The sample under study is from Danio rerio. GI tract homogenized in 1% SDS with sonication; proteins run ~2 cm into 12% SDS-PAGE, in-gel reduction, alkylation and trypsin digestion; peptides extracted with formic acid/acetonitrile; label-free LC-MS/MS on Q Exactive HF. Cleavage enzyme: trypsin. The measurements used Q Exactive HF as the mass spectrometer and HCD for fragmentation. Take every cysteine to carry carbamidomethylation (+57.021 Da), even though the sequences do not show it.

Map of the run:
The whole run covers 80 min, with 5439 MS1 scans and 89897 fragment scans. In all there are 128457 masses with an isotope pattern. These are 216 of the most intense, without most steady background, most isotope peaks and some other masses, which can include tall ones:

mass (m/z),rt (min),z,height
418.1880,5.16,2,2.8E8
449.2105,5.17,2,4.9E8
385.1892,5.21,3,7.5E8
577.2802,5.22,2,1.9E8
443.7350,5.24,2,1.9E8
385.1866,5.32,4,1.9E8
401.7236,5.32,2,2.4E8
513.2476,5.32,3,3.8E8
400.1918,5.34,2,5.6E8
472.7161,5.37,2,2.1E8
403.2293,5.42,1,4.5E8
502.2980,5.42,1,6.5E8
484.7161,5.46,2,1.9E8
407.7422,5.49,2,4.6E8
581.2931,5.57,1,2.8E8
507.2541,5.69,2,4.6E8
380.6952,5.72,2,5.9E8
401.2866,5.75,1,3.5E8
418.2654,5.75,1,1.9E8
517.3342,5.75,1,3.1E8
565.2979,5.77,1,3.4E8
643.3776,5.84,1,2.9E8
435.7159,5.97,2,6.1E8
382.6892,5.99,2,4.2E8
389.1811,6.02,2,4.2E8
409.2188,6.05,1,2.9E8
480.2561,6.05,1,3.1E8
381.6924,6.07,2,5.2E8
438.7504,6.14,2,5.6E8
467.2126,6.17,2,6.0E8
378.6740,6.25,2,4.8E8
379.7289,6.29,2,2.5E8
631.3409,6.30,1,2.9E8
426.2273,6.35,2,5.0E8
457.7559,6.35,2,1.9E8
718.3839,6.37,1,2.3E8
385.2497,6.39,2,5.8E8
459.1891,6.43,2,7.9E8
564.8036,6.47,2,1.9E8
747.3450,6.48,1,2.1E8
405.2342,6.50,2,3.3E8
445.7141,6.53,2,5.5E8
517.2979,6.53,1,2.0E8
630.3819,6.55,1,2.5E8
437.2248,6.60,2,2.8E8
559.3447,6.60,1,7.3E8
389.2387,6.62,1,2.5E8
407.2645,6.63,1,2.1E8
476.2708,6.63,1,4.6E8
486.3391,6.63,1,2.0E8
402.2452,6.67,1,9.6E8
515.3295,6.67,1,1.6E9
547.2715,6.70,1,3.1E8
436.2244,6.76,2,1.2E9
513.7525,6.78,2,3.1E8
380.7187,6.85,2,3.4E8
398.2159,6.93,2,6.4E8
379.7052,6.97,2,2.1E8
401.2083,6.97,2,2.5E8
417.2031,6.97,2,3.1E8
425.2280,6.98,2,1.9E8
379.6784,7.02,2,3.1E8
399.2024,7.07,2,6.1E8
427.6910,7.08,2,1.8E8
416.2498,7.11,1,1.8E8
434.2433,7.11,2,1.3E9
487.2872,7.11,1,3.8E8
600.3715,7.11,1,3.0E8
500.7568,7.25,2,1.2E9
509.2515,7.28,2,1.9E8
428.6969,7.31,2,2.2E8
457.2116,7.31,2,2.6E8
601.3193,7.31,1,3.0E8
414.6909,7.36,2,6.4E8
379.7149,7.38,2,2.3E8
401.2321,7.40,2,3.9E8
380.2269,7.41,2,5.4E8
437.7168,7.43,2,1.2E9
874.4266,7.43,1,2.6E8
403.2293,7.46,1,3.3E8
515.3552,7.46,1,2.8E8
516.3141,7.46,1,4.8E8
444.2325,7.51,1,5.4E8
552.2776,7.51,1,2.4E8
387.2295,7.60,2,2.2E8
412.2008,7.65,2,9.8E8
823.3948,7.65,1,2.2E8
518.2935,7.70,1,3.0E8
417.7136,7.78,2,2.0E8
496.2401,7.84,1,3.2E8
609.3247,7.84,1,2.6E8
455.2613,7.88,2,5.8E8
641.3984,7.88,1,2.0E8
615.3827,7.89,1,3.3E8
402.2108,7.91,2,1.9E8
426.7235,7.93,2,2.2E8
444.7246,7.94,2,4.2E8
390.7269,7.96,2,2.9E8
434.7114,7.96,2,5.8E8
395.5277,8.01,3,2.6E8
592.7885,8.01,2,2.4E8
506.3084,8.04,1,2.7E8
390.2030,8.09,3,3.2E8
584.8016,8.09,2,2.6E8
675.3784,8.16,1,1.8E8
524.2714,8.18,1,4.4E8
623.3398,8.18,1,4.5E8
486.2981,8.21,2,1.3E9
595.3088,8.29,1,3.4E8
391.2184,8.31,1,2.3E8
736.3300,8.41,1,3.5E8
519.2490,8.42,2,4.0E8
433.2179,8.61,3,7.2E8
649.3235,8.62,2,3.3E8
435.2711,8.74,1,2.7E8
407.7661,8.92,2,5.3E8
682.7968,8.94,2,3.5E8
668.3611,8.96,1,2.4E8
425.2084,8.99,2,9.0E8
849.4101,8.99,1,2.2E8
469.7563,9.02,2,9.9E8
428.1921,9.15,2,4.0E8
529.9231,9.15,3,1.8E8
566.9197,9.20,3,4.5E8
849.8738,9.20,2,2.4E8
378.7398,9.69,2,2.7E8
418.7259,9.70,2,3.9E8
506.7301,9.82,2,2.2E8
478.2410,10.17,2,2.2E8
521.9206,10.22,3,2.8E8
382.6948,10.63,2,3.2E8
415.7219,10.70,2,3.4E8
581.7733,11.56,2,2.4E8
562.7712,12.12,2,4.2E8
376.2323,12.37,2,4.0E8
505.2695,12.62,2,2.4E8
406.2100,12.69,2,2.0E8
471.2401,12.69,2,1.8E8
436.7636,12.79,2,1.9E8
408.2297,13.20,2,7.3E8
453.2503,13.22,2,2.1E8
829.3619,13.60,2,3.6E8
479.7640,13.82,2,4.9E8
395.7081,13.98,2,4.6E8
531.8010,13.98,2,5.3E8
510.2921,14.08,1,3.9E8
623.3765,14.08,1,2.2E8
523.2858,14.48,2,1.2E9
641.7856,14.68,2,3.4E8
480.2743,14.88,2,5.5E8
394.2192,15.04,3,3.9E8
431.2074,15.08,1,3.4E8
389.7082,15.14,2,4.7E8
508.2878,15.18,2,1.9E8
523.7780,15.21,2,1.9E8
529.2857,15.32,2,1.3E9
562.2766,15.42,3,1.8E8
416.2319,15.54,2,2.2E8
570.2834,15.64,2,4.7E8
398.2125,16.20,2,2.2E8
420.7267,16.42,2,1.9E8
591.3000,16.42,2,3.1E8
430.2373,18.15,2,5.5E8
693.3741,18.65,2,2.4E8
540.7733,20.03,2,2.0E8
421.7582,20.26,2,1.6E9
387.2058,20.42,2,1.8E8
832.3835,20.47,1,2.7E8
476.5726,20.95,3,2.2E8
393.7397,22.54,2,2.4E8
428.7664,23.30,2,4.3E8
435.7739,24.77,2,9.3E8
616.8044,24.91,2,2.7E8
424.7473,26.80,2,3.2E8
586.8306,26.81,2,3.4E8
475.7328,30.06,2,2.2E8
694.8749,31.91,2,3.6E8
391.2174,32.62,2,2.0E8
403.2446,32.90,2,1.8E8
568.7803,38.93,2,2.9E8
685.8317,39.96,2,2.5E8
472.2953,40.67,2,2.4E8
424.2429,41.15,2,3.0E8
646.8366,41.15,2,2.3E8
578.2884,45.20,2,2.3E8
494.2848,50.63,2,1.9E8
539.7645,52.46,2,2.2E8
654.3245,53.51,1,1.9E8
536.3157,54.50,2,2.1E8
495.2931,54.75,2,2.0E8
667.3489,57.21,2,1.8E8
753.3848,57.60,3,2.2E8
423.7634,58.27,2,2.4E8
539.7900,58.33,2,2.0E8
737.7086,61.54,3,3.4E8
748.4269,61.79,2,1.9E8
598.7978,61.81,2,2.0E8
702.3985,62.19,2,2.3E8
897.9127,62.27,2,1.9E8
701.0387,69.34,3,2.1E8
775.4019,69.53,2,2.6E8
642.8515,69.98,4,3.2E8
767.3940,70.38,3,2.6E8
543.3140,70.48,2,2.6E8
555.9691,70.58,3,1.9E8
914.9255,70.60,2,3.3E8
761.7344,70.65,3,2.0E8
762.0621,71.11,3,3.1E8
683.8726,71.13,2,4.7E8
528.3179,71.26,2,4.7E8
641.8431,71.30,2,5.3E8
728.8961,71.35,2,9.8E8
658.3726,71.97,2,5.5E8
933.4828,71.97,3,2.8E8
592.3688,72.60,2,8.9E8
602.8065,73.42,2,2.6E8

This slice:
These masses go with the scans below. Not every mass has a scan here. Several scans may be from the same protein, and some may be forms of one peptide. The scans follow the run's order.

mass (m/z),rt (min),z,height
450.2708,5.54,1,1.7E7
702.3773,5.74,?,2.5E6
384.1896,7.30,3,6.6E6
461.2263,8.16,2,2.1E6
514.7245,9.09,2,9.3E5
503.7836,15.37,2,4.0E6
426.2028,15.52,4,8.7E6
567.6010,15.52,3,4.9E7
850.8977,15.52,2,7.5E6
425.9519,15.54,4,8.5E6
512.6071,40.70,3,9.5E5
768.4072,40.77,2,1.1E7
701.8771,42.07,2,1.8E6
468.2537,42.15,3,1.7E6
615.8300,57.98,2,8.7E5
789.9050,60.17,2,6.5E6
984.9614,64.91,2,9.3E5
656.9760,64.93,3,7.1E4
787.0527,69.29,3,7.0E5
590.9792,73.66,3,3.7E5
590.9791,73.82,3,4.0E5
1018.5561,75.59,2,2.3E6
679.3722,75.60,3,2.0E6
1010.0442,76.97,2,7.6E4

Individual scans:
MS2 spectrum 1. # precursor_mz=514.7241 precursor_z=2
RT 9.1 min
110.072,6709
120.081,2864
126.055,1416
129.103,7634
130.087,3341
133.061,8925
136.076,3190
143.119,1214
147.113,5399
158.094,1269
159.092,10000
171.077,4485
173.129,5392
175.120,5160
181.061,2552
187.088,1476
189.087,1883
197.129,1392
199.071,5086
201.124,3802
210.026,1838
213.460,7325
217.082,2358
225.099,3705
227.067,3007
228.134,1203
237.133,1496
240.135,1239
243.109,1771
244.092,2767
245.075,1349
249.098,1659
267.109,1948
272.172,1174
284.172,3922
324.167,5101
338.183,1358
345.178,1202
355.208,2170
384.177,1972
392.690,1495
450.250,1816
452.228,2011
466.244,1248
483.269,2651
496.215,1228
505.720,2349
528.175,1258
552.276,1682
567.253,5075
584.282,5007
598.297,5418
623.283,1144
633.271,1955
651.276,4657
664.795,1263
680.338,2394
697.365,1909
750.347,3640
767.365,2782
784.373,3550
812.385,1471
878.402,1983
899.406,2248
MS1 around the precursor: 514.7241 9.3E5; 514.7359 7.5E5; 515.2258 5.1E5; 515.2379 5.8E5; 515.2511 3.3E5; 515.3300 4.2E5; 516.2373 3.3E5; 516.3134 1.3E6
ID: EDWDQAHK
Confidence in the match: firm, 99%
Source protein: Aminopeptidase NAALADL1 (naaladl1, A2BGQ8)
Marked peaks: 110.07 is immonium H, 129.10 is y(1)-H2O, 130.09 is y(1)-NH3, 147.11 is y(1), 159.09 is immonium W, 217.08 is a(2), 227.07 is b(2)-H2O, 245.08 is b(2), 284.17 is y(2), 338.18 is y(3)-NH3, 355.21 is y(3), 384.18 is y(6)-NH3++, 392.69 is y(6)++, 466.24 is y(4)-NH3, 483.27 is y(4), 505.72 is precursor-H2O++, 528.18 is b(4)-H2O, 598.30 is y(5), 784.37 is y(6), 899.41 is y(7)

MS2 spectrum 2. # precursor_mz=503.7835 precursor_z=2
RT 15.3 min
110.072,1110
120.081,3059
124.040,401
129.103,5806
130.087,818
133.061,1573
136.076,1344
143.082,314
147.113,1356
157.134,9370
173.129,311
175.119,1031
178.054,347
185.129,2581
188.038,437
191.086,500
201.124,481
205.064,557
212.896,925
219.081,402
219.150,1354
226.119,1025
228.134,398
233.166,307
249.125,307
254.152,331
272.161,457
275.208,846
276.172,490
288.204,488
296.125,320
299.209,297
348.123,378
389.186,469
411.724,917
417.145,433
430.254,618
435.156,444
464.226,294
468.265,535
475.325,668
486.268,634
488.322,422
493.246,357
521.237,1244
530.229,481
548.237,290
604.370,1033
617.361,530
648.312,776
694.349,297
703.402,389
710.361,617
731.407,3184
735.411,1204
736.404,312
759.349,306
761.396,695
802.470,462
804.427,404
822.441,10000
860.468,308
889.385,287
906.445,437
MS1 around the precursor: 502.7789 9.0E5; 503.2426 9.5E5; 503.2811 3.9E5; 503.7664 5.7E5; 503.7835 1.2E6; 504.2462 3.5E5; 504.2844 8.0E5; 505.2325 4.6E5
ID: AISMESLKK
Confidence in the match: firm, 99%
Source protein: Aminopeptidase NAALADL1 (naaladl1, A2BGQ8)
Marked peaks: 129.10 is y(1)-H2O, 130.09 is y(1)-NH3, 147.11 is y(1), 157.13 is a(2), 173.13 is internal IS-CO, 185.13 is b(2), 191.09 is internal SM-CO, 201.12 is internal IS, 219.08 is internal SM, 254.15 is b(3)-H2O, 272.16 is b(3), 275.21 is y(2), 348.12 is internal SME, 411.72 is y(7)++, 435.16 is internal SMES, 468.27 is y(8)++, 475.33 is y(4), 604.37 is y(5), 735.41 is y(6), 804.43 is y(7)-H2O, 822.44 is y(7)

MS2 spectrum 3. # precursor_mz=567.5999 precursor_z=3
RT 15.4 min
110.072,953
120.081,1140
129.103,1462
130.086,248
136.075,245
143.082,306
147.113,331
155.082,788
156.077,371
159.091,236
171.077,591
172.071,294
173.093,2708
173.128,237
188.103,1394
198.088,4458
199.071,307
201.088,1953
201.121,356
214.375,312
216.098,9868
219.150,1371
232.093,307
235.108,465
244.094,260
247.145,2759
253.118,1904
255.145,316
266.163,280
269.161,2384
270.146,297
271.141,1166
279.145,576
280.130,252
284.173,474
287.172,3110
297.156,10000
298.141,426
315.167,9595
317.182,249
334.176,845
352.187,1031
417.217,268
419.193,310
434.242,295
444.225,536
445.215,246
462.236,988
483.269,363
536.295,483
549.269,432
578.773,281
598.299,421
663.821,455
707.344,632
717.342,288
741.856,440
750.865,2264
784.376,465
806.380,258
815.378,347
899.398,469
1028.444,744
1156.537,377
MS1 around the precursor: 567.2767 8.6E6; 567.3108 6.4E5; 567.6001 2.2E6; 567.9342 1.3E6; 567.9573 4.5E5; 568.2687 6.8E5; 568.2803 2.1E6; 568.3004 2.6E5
Relative to scan 1, the neutral mass is about 672.34 Da heavier. Recurring here: scan 1's y(1), y(2), y(4), y(5), y(6) and y(7).
ID: AESSGLKEDWDQAHK
Confidence in the match: firm, 99%
Source protein: Aminopeptidase NAALADL1 (naaladl1, A2BGQ8)
Marked peaks: 110.07 is immonium H, 129.10 is y(1)-H2O, 130.09 is y(1)-NH3, 147.11 is y(1), 159.09 is immonium W, 173.09 is a(2), 201.09 is b(2), 266.16 is y(2)-H2O, 284.17 is y(2), 483.27 is y(4), 578.77 is y(9)++, 598.30 is y(5), 663.82 is y(11)++, 707.34 is y(12)++, 741.86 is y(13)-H2O++, 750.87 is y(13)++, 784.38 is y(6), 806.38 is y(14)-H2O++, 815.38 is y(14)++, 899.40 is y(7), 1028.44 is y(8), 1156.54 is y(9)

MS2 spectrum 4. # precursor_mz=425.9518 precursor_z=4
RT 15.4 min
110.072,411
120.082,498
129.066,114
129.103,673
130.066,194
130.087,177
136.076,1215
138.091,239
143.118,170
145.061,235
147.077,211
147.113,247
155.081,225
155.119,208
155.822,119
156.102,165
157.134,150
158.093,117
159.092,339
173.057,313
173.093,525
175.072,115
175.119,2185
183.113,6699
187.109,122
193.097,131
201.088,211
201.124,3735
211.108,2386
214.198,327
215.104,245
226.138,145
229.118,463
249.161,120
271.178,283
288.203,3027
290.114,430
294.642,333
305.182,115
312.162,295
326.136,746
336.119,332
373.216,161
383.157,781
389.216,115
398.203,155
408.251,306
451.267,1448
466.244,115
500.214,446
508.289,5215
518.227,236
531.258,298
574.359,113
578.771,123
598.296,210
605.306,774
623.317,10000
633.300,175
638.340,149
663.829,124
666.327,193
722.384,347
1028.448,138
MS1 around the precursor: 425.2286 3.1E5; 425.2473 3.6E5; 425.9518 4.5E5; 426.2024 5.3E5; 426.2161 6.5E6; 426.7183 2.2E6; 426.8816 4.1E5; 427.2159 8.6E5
Same neutral mass as scan 3, in a different charge state and at about the same time. Recurring here: scan 3's b(2), y(1), y(5), y(8), y(9)++ and y(11)++.
ID: AESSGLKEDWDQAHK
Confidence in the match: good, 90%
Source protein: Aminopeptidase NAALADL1 (naaladl1, A2BGQ8)
Marked peaks: 110.07 is immonium H, 129.10 is y(1)-H2O, 130.09 is y(1)-NH3, 147.11 is y(1), 159.09 is immonium W, 173.09 is a(2), 201.09 is b(2), 466.24 is y(4)-NH3, 578.77 is y(9)++, 598.30 is y(5), 663.83 is y(11)++, 1028.45 is y(8)

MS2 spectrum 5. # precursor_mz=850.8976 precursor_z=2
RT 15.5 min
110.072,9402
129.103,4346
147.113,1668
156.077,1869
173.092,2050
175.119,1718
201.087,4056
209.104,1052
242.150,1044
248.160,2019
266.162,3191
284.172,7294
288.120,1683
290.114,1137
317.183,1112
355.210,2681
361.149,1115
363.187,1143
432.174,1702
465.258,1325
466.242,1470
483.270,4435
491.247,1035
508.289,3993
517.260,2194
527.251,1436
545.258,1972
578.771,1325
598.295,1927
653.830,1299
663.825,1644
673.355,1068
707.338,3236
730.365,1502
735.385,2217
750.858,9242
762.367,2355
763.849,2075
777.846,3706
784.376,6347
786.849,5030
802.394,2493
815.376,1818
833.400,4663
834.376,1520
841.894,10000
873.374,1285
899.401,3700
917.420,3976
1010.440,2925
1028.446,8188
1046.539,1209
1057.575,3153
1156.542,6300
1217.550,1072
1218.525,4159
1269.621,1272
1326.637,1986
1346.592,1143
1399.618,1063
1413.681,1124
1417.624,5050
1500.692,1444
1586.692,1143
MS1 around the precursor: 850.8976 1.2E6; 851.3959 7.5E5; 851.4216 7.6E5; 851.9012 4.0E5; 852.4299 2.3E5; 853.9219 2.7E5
Same neutral mass as scan 4, in a different charge state and at about the same time. Recurring here: scan 4's b(2), y(1), y(5), y(8), y(9)++ and y(11)++.
ID: AESSGLKEDWDQAHK
Confidence in the match: firm, 99%
Source protein: Aminopeptidase NAALADL1 (naaladl1, A2BGQ8)
Marked peaks: 110.07 is immonium H, 129.10 is y(1)-H2O, 147.11 is y(1), 173.09 is a(2), 201.09 is b(2), 209.10 is internal AH, 266.16 is y(2)-H2O, 284.17 is y(2), 288.12 is b(3), 355.21 is y(3), 432.17 is b(5), 465.26 is y(4)-H2O, 466.24 is y(4)-NH3, 483.27 is y(4), 517.26 is a(6), 527.25 is b(6)-H2O, 545.26 is b(6), 578.77 is y(9)++, 598.30 is y(5), 663.83 is y(11)++, 673.36 is b(7), 707.34 is y(12)++, 750.86 is y(13)++, 777.85 is b(14)++, 784.38 is y(6), 802.39 is b(8), 815.38 is y(14)++, 841.89 is precursor-H2O++, 899.40 is y(7), 917.42 is b(9), 1010.44 is y(8)-H2O, 1028.45 is y(8), 1156.54 is y(9), 1218.53 is b(11), 1269.62 is y(10), 1326.64 is y(11), 1346.59 is b(12), 1399.62 is b(13)-H2O, 1413.68 is y(12), 1417.62 is b(13), 1500.69 is y(13)

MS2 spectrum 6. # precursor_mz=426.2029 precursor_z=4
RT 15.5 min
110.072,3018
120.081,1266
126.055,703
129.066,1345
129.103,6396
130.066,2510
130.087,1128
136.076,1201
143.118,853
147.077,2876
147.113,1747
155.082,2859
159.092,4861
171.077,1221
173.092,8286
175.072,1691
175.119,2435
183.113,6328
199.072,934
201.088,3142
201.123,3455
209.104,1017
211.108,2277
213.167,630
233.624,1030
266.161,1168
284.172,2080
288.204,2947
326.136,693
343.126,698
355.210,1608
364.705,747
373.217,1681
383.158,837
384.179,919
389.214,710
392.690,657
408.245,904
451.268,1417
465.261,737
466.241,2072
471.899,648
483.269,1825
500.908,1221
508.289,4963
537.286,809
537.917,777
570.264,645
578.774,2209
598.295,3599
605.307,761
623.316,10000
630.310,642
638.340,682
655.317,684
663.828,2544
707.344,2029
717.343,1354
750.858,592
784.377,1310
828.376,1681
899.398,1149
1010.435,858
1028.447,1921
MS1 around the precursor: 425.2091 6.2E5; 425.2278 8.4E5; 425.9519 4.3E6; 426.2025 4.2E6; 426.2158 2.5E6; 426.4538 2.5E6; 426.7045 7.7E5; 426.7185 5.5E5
ID: AESSGLKEDWDQAHK as its M+1 isotope
Confidence in the match: firm, 99%
Source protein: Aminopeptidase NAALADL1 (naaladl1, A2BGQ8)
Marked peaks: 110.07 is immonium H, 129.10 is y(1)-H2O, 130.09 is y(1)-NH3, 147.08 is internal SS-CO, 147.11 is y(1), 159.09 is immonium W, 173.09 is a(2), 175.07 is internal SS, 201.09 is b(2), 209.10 is internal AH, 233.62 is y(4)-NH3++, 266.16 is y(2)-H2O, 284.17 is y(2), 355.21 is y(3), 384.18 is y(6)-NH3++, 392.69 is y(6)++, 465.26 is y(4)-H2O, 466.24 is y(4)-NH3, 471.90 is y(12)+++, 483.27 is y(4), 500.91 is y(13)+++, 570.26 is y(9)-NH3++, 578.77 is y(9)++, 598.30 is y(5), 655.32 is y(11)-NH3++, 663.83 is y(11)++, 707.34 is y(12)++, 750.86 is y(13)++, 784.38 is y(6), 899.40 is y(7), 1010.44 is y(8)-H2O, 1028.45 is y(8)

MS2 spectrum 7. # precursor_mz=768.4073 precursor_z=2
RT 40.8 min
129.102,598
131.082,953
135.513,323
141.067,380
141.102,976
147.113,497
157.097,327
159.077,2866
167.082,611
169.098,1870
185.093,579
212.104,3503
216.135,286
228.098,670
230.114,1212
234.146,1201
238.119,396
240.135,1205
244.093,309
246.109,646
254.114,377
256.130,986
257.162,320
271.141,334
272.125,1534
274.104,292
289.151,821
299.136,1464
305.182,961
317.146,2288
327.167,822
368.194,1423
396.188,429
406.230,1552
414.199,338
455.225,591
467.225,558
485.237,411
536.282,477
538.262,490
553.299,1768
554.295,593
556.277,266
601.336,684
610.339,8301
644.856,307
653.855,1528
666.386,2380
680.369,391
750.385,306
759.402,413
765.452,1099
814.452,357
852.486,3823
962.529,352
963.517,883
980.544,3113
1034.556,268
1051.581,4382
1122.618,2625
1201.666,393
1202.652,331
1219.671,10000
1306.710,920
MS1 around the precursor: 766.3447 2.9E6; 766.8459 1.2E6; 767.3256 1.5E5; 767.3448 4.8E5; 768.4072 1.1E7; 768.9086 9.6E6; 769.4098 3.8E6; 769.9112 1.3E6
ID: ASASPAAQSVLFTASK
Confidence in the match: firm, 99%
Source protein: Aminopeptidase NAALADL1 (naaladl1, A2BGQ8)
Marked peaks: 129.10 is y(1)-H2O, 131.08 is a(2), 141.07 is b(2)-H2O, 141.10 is internal PA-CO, 147.11 is y(1), 157.10 is internal SP-CO, 159.08 is b(2), 167.08 is internal SP-H2O, 169.10 is internal PA, 185.09 is internal SP, 212.10 is b(3)-H2O, 216.14 is y(2)-H2O, 228.10 is internal SAS-H2O, 230.11 is b(3), 234.15 is y(2), 238.12 is internal ASP-H2O, 240.14 is internal PAA, 246.11 is internal SAS, 256.13 is internal ASP, 271.14 is internal AAQ, 289.15 is a(4), 299.14 is b(4)-H2O, 305.18 is y(3), 317.15 is b(4), 327.17 is internal ASPA, 368.19 is internal PAAQ, 396.19 is b(5)-H2O, 406.23 is y(4), 414.20 is b(5), 455.23 is internal PAAQS, 467.23 is b(6)-H2O, 485.24 is b(6), 538.26 is b(7)-H2O, 553.30 is y(5), 554.30 is internal PAAQSV, 556.28 is b(7), 601.34 is y(12)-H2O++, 610.34 is y(12)++, 644.86 is y(13)-H2O++, 653.86 is y(13)++, 666.39 is y(6), 680.37 is y(14)-H2O++, 759.40 is precursor-H2O++, 765.45 is y(7), 852.49 is y(8), 962.53 is y(9)-H2O, 963.52 is y(9)-NH3, 980.54 is y(9), 1034.56 is y(10)-NH3, 1051.58 is y(10), 1122.62 is y(11), 1201.67 is y(12)-H2O, 1202.65 is y(12)-NH3, 1219.67 is y(12), 1306.71 is y(13)

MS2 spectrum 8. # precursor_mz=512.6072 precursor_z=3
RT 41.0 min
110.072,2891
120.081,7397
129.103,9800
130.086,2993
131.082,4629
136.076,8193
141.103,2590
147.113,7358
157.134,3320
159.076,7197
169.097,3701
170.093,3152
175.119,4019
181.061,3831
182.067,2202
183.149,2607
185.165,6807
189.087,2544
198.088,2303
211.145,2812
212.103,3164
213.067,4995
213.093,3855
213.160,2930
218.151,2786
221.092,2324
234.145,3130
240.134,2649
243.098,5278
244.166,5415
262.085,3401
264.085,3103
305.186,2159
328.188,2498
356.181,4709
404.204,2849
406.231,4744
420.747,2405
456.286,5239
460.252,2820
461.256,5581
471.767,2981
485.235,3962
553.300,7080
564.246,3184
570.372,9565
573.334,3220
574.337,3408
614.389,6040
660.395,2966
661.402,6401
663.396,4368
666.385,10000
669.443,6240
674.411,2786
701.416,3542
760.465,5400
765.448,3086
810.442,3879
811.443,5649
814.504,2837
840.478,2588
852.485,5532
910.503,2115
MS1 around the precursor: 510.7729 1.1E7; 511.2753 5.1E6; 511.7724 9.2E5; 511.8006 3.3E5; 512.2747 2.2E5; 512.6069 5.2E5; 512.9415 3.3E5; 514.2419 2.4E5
Same neutral mass as scan 7, in a different charge state and at about the same time. Recurring here: scan 7's y(1), y(2), y(3), y(4), y(5), y(6), y(7) and y(8).
ID: ASASPAAQSVLFTASK
Confidence in the match: firm, 99%
Source protein: Aminopeptidase NAALADL1 (naaladl1, A2BGQ8)
Marked peaks: 120.08 is immonium F, 129.10 is y(1)-H2O, 130.09 is y(1)-NH3, 131.08 is a(2), 147.11 is y(1), 159.08 is b(2), 212.10 is b(3)-H2O, 234.15 is y(2), 240.13 is internal PAA, 305.19 is y(3), 406.23 is y(4), 485.24 is b(6), 553.30 is y(5), 666.39 is y(6), 765.45 is y(7), 852.49 is y(8)

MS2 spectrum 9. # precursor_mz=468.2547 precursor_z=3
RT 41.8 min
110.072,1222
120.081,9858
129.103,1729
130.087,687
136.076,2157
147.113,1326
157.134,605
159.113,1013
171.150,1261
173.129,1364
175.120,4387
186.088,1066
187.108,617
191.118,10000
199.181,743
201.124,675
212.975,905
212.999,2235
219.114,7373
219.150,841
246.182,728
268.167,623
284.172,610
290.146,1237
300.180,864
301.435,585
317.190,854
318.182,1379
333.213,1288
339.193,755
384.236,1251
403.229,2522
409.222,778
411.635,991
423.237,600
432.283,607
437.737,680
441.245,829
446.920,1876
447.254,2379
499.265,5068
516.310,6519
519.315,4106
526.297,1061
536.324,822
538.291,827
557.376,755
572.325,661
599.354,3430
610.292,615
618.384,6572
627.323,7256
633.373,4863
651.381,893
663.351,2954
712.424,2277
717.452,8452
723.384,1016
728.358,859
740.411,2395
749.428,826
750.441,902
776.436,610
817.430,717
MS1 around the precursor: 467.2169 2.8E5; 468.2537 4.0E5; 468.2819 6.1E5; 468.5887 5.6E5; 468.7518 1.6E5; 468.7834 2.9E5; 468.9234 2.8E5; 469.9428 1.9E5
ID: RINDQLM(+15.99)LLDR
Confidence in the match: firm, 99%
Source protein: Aminopeptidase NAALADL1 (naaladl1, A2BGQ8)
Marked peaks: 175.12 is y(1), 290.15 is y(2), 384.24 is b(3), 403.23 is y(3), 446.92 is precursor-CH4SO+++, 447.25 is precursor-CH4SO+++ isotope, 499.27 is b(4), 516.31 is y(4), 599.35 is y(5)-CH4SO, 610.29 is b(5)-NH3, 627.32 is b(5), 663.35 is y(5), 723.38 is b(6)-NH3, 740.41 is b(6), 776.44 is y(6)

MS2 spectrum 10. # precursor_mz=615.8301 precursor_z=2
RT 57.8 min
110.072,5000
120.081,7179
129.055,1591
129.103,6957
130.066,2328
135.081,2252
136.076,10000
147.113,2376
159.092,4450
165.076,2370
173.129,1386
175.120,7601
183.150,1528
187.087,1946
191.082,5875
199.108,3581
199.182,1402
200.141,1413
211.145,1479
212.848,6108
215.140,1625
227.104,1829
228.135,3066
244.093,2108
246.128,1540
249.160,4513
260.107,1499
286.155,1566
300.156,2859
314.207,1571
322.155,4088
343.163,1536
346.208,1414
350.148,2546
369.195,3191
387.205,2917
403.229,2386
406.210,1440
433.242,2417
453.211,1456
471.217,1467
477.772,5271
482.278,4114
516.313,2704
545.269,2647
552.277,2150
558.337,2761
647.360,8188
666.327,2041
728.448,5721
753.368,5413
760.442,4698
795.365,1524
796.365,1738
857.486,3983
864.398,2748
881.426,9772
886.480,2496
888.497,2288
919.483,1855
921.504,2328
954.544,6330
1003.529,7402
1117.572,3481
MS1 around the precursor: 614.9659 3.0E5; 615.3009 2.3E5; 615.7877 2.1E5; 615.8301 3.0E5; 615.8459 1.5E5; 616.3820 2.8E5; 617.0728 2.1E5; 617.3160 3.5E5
Compared with scan 9, this peptide measures about 172.10 Da lighter. Recurring here: scan 9's y(1), y(3) and y(4).
ID: INDQLMLLDR
Confidence in the match: firm, 99%
Source protein: Aminopeptidase NAALADL1 (naaladl1, A2BGQ8)
Marked peaks: 175.12 is y(1), 200.14 is a(2), 228.14 is b(2), 343.16 is b(3), 403.23 is y(3), 453.21 is b(4)-H2O, 471.22 is b(4), 516.31 is y(4), 647.36 is y(5), 760.44 is y(6), 888.50 is y(7), 1003.53 is y(8), 1117.57 is y(9)
Likely co-fragmented peptide: HDLSVNEEGSQTISAQK/3 at m/z 614.97, with 147.11 is y(1), 346.21 is y(3), 433.24 is y(4), 552.28 is b(5), 666.33 is b(6), 795.37 is b(7), 919.48 is y(9)

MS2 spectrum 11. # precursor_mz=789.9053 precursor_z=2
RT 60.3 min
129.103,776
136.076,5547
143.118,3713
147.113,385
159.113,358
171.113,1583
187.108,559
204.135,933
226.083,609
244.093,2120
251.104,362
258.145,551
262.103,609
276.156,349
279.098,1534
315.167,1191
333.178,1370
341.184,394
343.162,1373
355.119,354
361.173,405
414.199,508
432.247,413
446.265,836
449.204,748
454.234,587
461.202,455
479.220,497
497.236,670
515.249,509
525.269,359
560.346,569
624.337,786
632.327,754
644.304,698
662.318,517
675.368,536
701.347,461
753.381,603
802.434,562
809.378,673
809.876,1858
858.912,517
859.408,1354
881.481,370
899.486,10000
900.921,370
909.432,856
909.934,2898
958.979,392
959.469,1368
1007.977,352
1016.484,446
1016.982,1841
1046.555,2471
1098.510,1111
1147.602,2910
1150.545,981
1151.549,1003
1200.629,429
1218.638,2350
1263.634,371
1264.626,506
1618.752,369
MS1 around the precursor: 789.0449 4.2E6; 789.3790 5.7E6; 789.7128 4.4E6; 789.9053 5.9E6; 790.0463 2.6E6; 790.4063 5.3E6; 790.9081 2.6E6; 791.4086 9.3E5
ID: SSSVATFPGLADAVEK
Confidence in the match: firm, 99%
Source protein: Aminopeptidase NAALADL1 (naaladl1, A2BGQ8)
Marked peaks: 129.10 is y(1)-H2O, 147.11 is y(1), 244.09 is b(3)-H2O, 258.15 is y(2)-H2O, 262.10 is b(3), 276.16 is y(2), 333.18 is a(4), 343.16 is b(4)-H2O, 361.17 is b(4), 414.20 is b(5)-H2O, 446.27 is y(4), 454.23 is internal PGLAD, 515.25 is b(6)-H2O, 525.27 is internal PGLADA, 632.33 is y(6), 662.32 is b(7)-H2O, 802.43 is y(8), 881.48 is y(9)-H2O, 899.49 is y(9), 1046.56 is y(10), 1147.60 is y(11), 1200.63 is y(12)-H2O, 1218.64 is y(12)

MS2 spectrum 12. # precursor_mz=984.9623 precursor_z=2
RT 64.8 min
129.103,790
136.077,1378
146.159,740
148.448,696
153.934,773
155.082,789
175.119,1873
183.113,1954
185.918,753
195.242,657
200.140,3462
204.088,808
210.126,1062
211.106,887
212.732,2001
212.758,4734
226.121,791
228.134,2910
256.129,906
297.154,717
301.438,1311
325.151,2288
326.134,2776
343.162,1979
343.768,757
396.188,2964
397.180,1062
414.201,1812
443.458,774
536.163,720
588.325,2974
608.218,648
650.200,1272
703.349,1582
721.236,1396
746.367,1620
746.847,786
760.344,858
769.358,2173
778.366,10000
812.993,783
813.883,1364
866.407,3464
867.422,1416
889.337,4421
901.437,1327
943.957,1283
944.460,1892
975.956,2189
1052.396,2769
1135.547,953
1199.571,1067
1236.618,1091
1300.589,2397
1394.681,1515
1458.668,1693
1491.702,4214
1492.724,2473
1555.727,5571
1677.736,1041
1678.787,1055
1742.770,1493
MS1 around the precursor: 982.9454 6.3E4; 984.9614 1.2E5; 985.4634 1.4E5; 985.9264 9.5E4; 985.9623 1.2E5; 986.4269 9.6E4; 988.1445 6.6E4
ID: QVDAPGTTM(+15.99)SVYDNWIR
Confidence in the match: firm, 99%
Source protein: Aminopeptidase NAALADL1 (naaladl1, A2BGQ8)
Marked peaks: 136.08 is immonium Y, 155.08 is internal PG, 175.12 is y(1), 200.14 is a(2), 210.13 is b(2)-H2O, 211.11 is b(2)-NH3, 226.12 is internal APG, 228.13 is b(2), 256.13 is internal PGT, 325.15 is b(3)-H2O, 326.13 is b(3)-NH3, 343.16 is b(3), 396.19 is b(4)-H2O, 414.20 is b(4), 588.33 is y(4), 703.35 is y(5), 746.37 is y(13)-CH4SO++, 769.36 is y(13)-H2O++, 778.37 is y(13)++, 813.88 is y(14)++, 866.41 is y(6), 975.96 is precursor-H2O++, 1135.55 is y(9)-CH4SO, 1300.59 is y(10), 1458.67 is y(12), 1555.73 is y(13)

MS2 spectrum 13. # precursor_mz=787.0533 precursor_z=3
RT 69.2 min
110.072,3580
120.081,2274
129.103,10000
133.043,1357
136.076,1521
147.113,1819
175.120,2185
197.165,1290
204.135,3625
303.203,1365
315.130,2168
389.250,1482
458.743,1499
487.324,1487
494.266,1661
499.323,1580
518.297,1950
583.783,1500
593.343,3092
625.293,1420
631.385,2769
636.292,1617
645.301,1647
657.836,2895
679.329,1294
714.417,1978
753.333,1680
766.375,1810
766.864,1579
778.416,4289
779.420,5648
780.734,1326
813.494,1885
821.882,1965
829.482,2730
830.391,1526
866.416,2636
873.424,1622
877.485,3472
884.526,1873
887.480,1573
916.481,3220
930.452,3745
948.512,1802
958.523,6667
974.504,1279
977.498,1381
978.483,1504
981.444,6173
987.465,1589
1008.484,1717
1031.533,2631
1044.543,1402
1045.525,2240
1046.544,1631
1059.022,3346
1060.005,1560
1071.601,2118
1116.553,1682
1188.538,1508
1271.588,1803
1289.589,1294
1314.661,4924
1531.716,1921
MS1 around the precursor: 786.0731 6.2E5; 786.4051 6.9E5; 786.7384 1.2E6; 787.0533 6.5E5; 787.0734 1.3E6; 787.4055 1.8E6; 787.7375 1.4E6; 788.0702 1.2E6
ID: DSWVHGAIDPSSGTAVM(+15.99)LEITR as its M+1 isotope
Confidence in the match: good, 90%
Source protein: Aminopeptidase NAALADL1 (naaladl1, A2BGQ8)
Marked peaks: 110.07 is immonium H, 175.12 is y(1), 389.25 is y(3), 518.30 is y(4), 631.39 is y(5), 714.42 is y(6)-CH4SO, 753.33 is b(7), 778.42 is y(6), 779.42 is y(6) isotope, 866.42 is b(8), 877.49 is y(7), 884.53 is y(8)-CH4SO, 948.51 is y(8), 981.44 is b(9)

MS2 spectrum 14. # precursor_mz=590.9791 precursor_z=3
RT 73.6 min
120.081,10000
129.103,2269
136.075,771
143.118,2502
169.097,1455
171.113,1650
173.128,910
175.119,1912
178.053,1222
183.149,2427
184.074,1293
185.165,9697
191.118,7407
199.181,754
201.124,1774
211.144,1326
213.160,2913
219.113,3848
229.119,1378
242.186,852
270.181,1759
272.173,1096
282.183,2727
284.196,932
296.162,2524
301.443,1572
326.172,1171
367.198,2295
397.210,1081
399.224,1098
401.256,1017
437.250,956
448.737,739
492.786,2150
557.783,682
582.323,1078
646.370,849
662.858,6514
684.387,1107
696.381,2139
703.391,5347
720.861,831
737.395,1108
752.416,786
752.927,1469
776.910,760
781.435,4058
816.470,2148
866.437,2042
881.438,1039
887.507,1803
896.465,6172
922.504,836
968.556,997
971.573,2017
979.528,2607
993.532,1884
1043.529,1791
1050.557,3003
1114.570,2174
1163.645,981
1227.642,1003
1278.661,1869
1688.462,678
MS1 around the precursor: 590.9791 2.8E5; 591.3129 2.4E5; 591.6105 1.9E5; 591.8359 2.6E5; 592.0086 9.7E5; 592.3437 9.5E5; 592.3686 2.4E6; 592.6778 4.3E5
ID: AFLDPLAFPDKYAFR
Confidence in the match: firm, 98%
Source protein: Aminopeptidase NAALADL1 (naaladl1, A2BGQ8)
Marked peaks: 120.08 is immonium F, 136.08 is immonium Y, 175.12 is y(1), 191.12 is a(2), 219.11 is b(2), 282.18 is internal PLA, 326.17 is internal LDP, 397.21 is internal DPLA, 448.74 is y(7)++, 557.78 is y(9)++, 662.86 is y(11)++, 684.39 is y(5), 776.91 is y(13)++, 896.47 is y(7), 1043.53 is y(8), 1114.57 is y(9), 1227.64 is y(10)

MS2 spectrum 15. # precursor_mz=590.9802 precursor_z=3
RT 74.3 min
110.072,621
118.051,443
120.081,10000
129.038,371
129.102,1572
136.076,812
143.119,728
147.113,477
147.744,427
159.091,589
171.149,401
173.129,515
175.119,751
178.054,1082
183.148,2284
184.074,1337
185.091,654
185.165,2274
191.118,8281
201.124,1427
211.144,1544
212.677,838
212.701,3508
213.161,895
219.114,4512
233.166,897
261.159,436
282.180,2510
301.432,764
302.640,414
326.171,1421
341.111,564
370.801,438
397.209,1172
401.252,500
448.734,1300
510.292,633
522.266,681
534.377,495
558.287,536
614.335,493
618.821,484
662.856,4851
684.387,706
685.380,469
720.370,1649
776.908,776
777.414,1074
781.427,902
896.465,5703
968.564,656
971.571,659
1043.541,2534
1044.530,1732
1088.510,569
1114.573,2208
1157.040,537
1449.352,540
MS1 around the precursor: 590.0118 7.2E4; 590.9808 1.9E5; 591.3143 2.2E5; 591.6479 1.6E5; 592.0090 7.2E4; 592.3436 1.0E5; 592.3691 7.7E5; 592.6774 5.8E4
Same precursor as scan 14. The peaks in common include scan 14's y(1), y(5), y(7), y(7)++, y(8), y(9), y(11)++ and y(13)++.
ID: AFLDPLAFPDKYAFR
Confidence in the match: firm, 99%
Source protein: Aminopeptidase NAALADL1 (naaladl1, A2BGQ8)
Marked peaks: 120.08 is immonium F, 136.08 is immonium Y, 175.12 is y(1), 183.15 is internal PL-CO, 191.12 is a(2), 211.14 is internal PL, 219.11 is b(2), 233.17 is internal FL-CO, 261.16 is internal FL, 282.18 is internal PLA, 326.17 is internal LDP, 397.21 is internal DPLA, 448.73 is y(7)++, 522.27 is y(8)++, 614.34 is y(10)++, 662.86 is y(11)++, 684.39 is y(5), 720.37 is y(12)++, 776.91 is y(13)++, 777.41 is y(13)++ isotope, 896.47 is y(7), 1043.54 is y(8), 1114.57 is y(9)

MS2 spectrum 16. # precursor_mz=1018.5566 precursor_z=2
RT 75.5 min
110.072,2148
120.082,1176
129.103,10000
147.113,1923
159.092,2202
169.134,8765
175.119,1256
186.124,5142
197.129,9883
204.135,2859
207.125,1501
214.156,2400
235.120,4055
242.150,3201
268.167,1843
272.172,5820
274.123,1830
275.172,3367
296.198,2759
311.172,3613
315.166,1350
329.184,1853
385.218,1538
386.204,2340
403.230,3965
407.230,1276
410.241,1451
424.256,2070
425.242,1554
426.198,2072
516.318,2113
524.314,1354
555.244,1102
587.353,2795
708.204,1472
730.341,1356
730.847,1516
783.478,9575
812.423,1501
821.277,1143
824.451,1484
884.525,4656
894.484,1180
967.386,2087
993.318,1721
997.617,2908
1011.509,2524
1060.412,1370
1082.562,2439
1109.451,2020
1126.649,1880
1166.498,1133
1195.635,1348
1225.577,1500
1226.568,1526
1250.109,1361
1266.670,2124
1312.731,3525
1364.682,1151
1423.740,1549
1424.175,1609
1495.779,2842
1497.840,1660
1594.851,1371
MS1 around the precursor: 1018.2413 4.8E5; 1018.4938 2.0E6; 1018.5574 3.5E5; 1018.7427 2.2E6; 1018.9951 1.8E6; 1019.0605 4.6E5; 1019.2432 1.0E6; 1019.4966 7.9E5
ID: QLSIVTQAIAGAAHTLDDVI
Confidence in the match: good, 90%
Source protein: Aminopeptidase NAALADL1 (naaladl1, A2BGQ8)
Marked peaks: 110.07 is immonium H, 214.16 is a(2), 242.15 is b(2), 311.17 is b(3)-H2O, 329.18 is b(3), 424.26 is b(4)-H2O, 425.24 is b(4)-NH3, 524.31 is b(5)-NH3, 812.42 is y(7), 824.45 is b(8)-NH3, 1011.51 is y(10), 1082.56 is y(11), 1195.64 is y(12), 1266.67 is y(13), 1495.78 is y(15), 1594.85 is y(16)

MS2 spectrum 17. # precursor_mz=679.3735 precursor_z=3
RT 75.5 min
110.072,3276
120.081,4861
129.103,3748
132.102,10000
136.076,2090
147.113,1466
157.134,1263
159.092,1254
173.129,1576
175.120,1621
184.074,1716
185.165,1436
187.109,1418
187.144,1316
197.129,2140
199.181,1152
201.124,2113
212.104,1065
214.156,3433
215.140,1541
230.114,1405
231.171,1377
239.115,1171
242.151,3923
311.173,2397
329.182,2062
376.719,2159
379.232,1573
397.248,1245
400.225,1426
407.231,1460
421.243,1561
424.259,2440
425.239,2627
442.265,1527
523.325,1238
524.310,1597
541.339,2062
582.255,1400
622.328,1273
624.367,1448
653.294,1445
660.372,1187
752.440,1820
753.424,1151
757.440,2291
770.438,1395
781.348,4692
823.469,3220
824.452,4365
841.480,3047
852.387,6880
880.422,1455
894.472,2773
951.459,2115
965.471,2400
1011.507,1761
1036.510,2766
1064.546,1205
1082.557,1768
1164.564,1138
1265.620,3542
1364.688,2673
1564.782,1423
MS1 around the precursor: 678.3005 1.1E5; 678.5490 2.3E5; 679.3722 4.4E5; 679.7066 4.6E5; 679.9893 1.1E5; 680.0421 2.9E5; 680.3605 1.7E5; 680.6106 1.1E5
Same neutral mass as scan 16, at another charge and at about the same time. The peaks in common include scan 16's b(2), b(3), y(10) and y(11).
ID: QLSIVTQAIAGAAHTLDDVI
Confidence in the match: firm, 99%
Source protein: Aminopeptidase NAALADL1 (naaladl1, A2BGQ8)
Marked peaks: 110.07 is immonium H, 132.10 is y(1), 173.13 is internal LS-CO, 187.14 is internal TL-CO, 197.13 is internal TL-H2O, 201.12 is internal LS, 212.10 is internal TQ-H2O, 214.16 is a(2), 215.14 is internal TL, 230.11 is internal TQ, 231.17 is y(2), 239.12 is internal HT, 242.15 is b(2), 311.17 is b(3)-H2O, 329.18 is b(3), 424.26 is b(4)-H2O, 425.24 is b(4)-NH3, 442.27 is b(4), 523.33 is b(5)-H2O, 524.31 is b(5)-NH3, 541.34 is b(5), 624.37 is b(6)-H2O, 752.44 is b(7)-H2O, 753.42 is b(7)-NH3, 770.44 is b(7), 823.47 is b(8)-H2O, 824.45 is b(8)-NH3, 841.48 is b(8), 894.47 is b(18)-H2O++, 1011.51 is y(10), 1064.55 is y(11)-H2O, 1082.56 is y(11)

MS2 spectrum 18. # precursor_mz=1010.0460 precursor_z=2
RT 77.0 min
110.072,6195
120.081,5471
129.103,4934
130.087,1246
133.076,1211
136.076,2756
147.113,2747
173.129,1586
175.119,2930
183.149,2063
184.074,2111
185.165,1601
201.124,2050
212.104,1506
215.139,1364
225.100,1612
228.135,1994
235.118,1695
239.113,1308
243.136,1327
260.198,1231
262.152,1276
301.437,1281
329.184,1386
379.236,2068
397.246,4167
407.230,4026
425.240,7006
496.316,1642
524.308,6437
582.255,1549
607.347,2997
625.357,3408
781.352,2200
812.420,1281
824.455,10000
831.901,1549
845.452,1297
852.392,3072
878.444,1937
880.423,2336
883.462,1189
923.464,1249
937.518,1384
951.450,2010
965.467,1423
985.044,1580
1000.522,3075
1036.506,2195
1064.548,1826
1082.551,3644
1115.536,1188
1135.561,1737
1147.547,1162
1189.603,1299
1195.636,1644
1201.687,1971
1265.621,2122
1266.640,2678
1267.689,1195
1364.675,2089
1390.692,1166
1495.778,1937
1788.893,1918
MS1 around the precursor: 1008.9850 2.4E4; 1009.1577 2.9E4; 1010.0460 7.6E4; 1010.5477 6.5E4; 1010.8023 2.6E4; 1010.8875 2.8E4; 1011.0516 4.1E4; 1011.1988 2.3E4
Compared with scan 16, this peptide measures about 17.02 Da lighter. The peaks in common include scan 16's y(7), y(11), y(12) and y(15).
ID: (-17.03)-QLSIVTQAIAGAAHTLDDVI
Confidence in the match: good, 90%
Source protein: Aminopeptidase NAALADL1 (naaladl1, A2BGQ8)
Marked peaks: 110.07 is immonium H, 329.18 is internal VTQ, 397.25 is a(4), 407.23 is b(4)-H2O, 425.24 is b(4), 496.32 is a(5), 524.31 is b(5), 607.35 is b(6)-H2O, 625.36 is b(6), 812.42 is y(7), 824.46 is b(8), 883.46 is y(8), 1064.55 is y(11)-H2O, 1082.55 is y(11), 1195.64 is y(12), 1495.78 is y(15)

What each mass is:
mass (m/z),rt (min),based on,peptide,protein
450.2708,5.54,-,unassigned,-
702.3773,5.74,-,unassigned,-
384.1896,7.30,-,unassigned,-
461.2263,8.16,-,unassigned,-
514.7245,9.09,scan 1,EDWDQAHK,naaladl1
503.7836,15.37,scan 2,AISMESLKK,naaladl1
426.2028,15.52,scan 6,AESSGLKEDWDQAHK as its M+1 isotope,naaladl1
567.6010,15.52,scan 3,AESSGLKEDWDQAHK,naaladl1
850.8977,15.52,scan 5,AESSGLKEDWDQAHK,naaladl1
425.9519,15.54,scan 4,AESSGLKEDWDQAHK,naaladl1
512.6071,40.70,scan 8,ASASPAAQSVLFTASK,naaladl1
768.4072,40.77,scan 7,ASASPAAQSVLFTASK,naaladl1
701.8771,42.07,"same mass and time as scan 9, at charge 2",RINDQLM(+15.99)LLDR,naaladl1
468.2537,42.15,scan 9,RINDQLM(+15.99)LLDR,naaladl1
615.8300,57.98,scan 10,INDQLMLLDR,naaladl1
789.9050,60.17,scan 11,SSSVATFPGLADAVEK,naaladl1
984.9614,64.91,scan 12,QVDAPGTTM(+15.99)SVYDNWIR,naaladl1
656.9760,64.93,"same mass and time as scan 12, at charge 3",QVDAPGTTM(+15.99)SVYDNWIR,naaladl1
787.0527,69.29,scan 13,DSWVHGAIDPSSGTAVM(+15.99)LEITR as its M+1 isotope,naaladl1
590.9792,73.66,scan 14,AFLDPLAFPDKYAFR,naaladl1
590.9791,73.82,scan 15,AFLDPLAFPDKYAFR,naaladl1
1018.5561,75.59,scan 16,QLSIVTQAIAGAAHTLDDVI,naaladl1
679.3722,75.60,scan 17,QLSIVTQAIAGAAHTLDDVI,naaladl1
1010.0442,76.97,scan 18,(-17.03)-QLSIVTQAIAGAAHTLDDVI,naaladl1

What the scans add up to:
- Scans 1, 2, 3, 4, 5, 6, 7, 8, 9, 10, 11, 12, 13, 14, 15, 16, 17 and 18: 11 peptides of Aminopeptidase NAALADL1 (naaladl1, A2BGQ8). These scans cover residues 373-394, 459-491, 618-626, 657-682 and 690-740 of its 740 residues.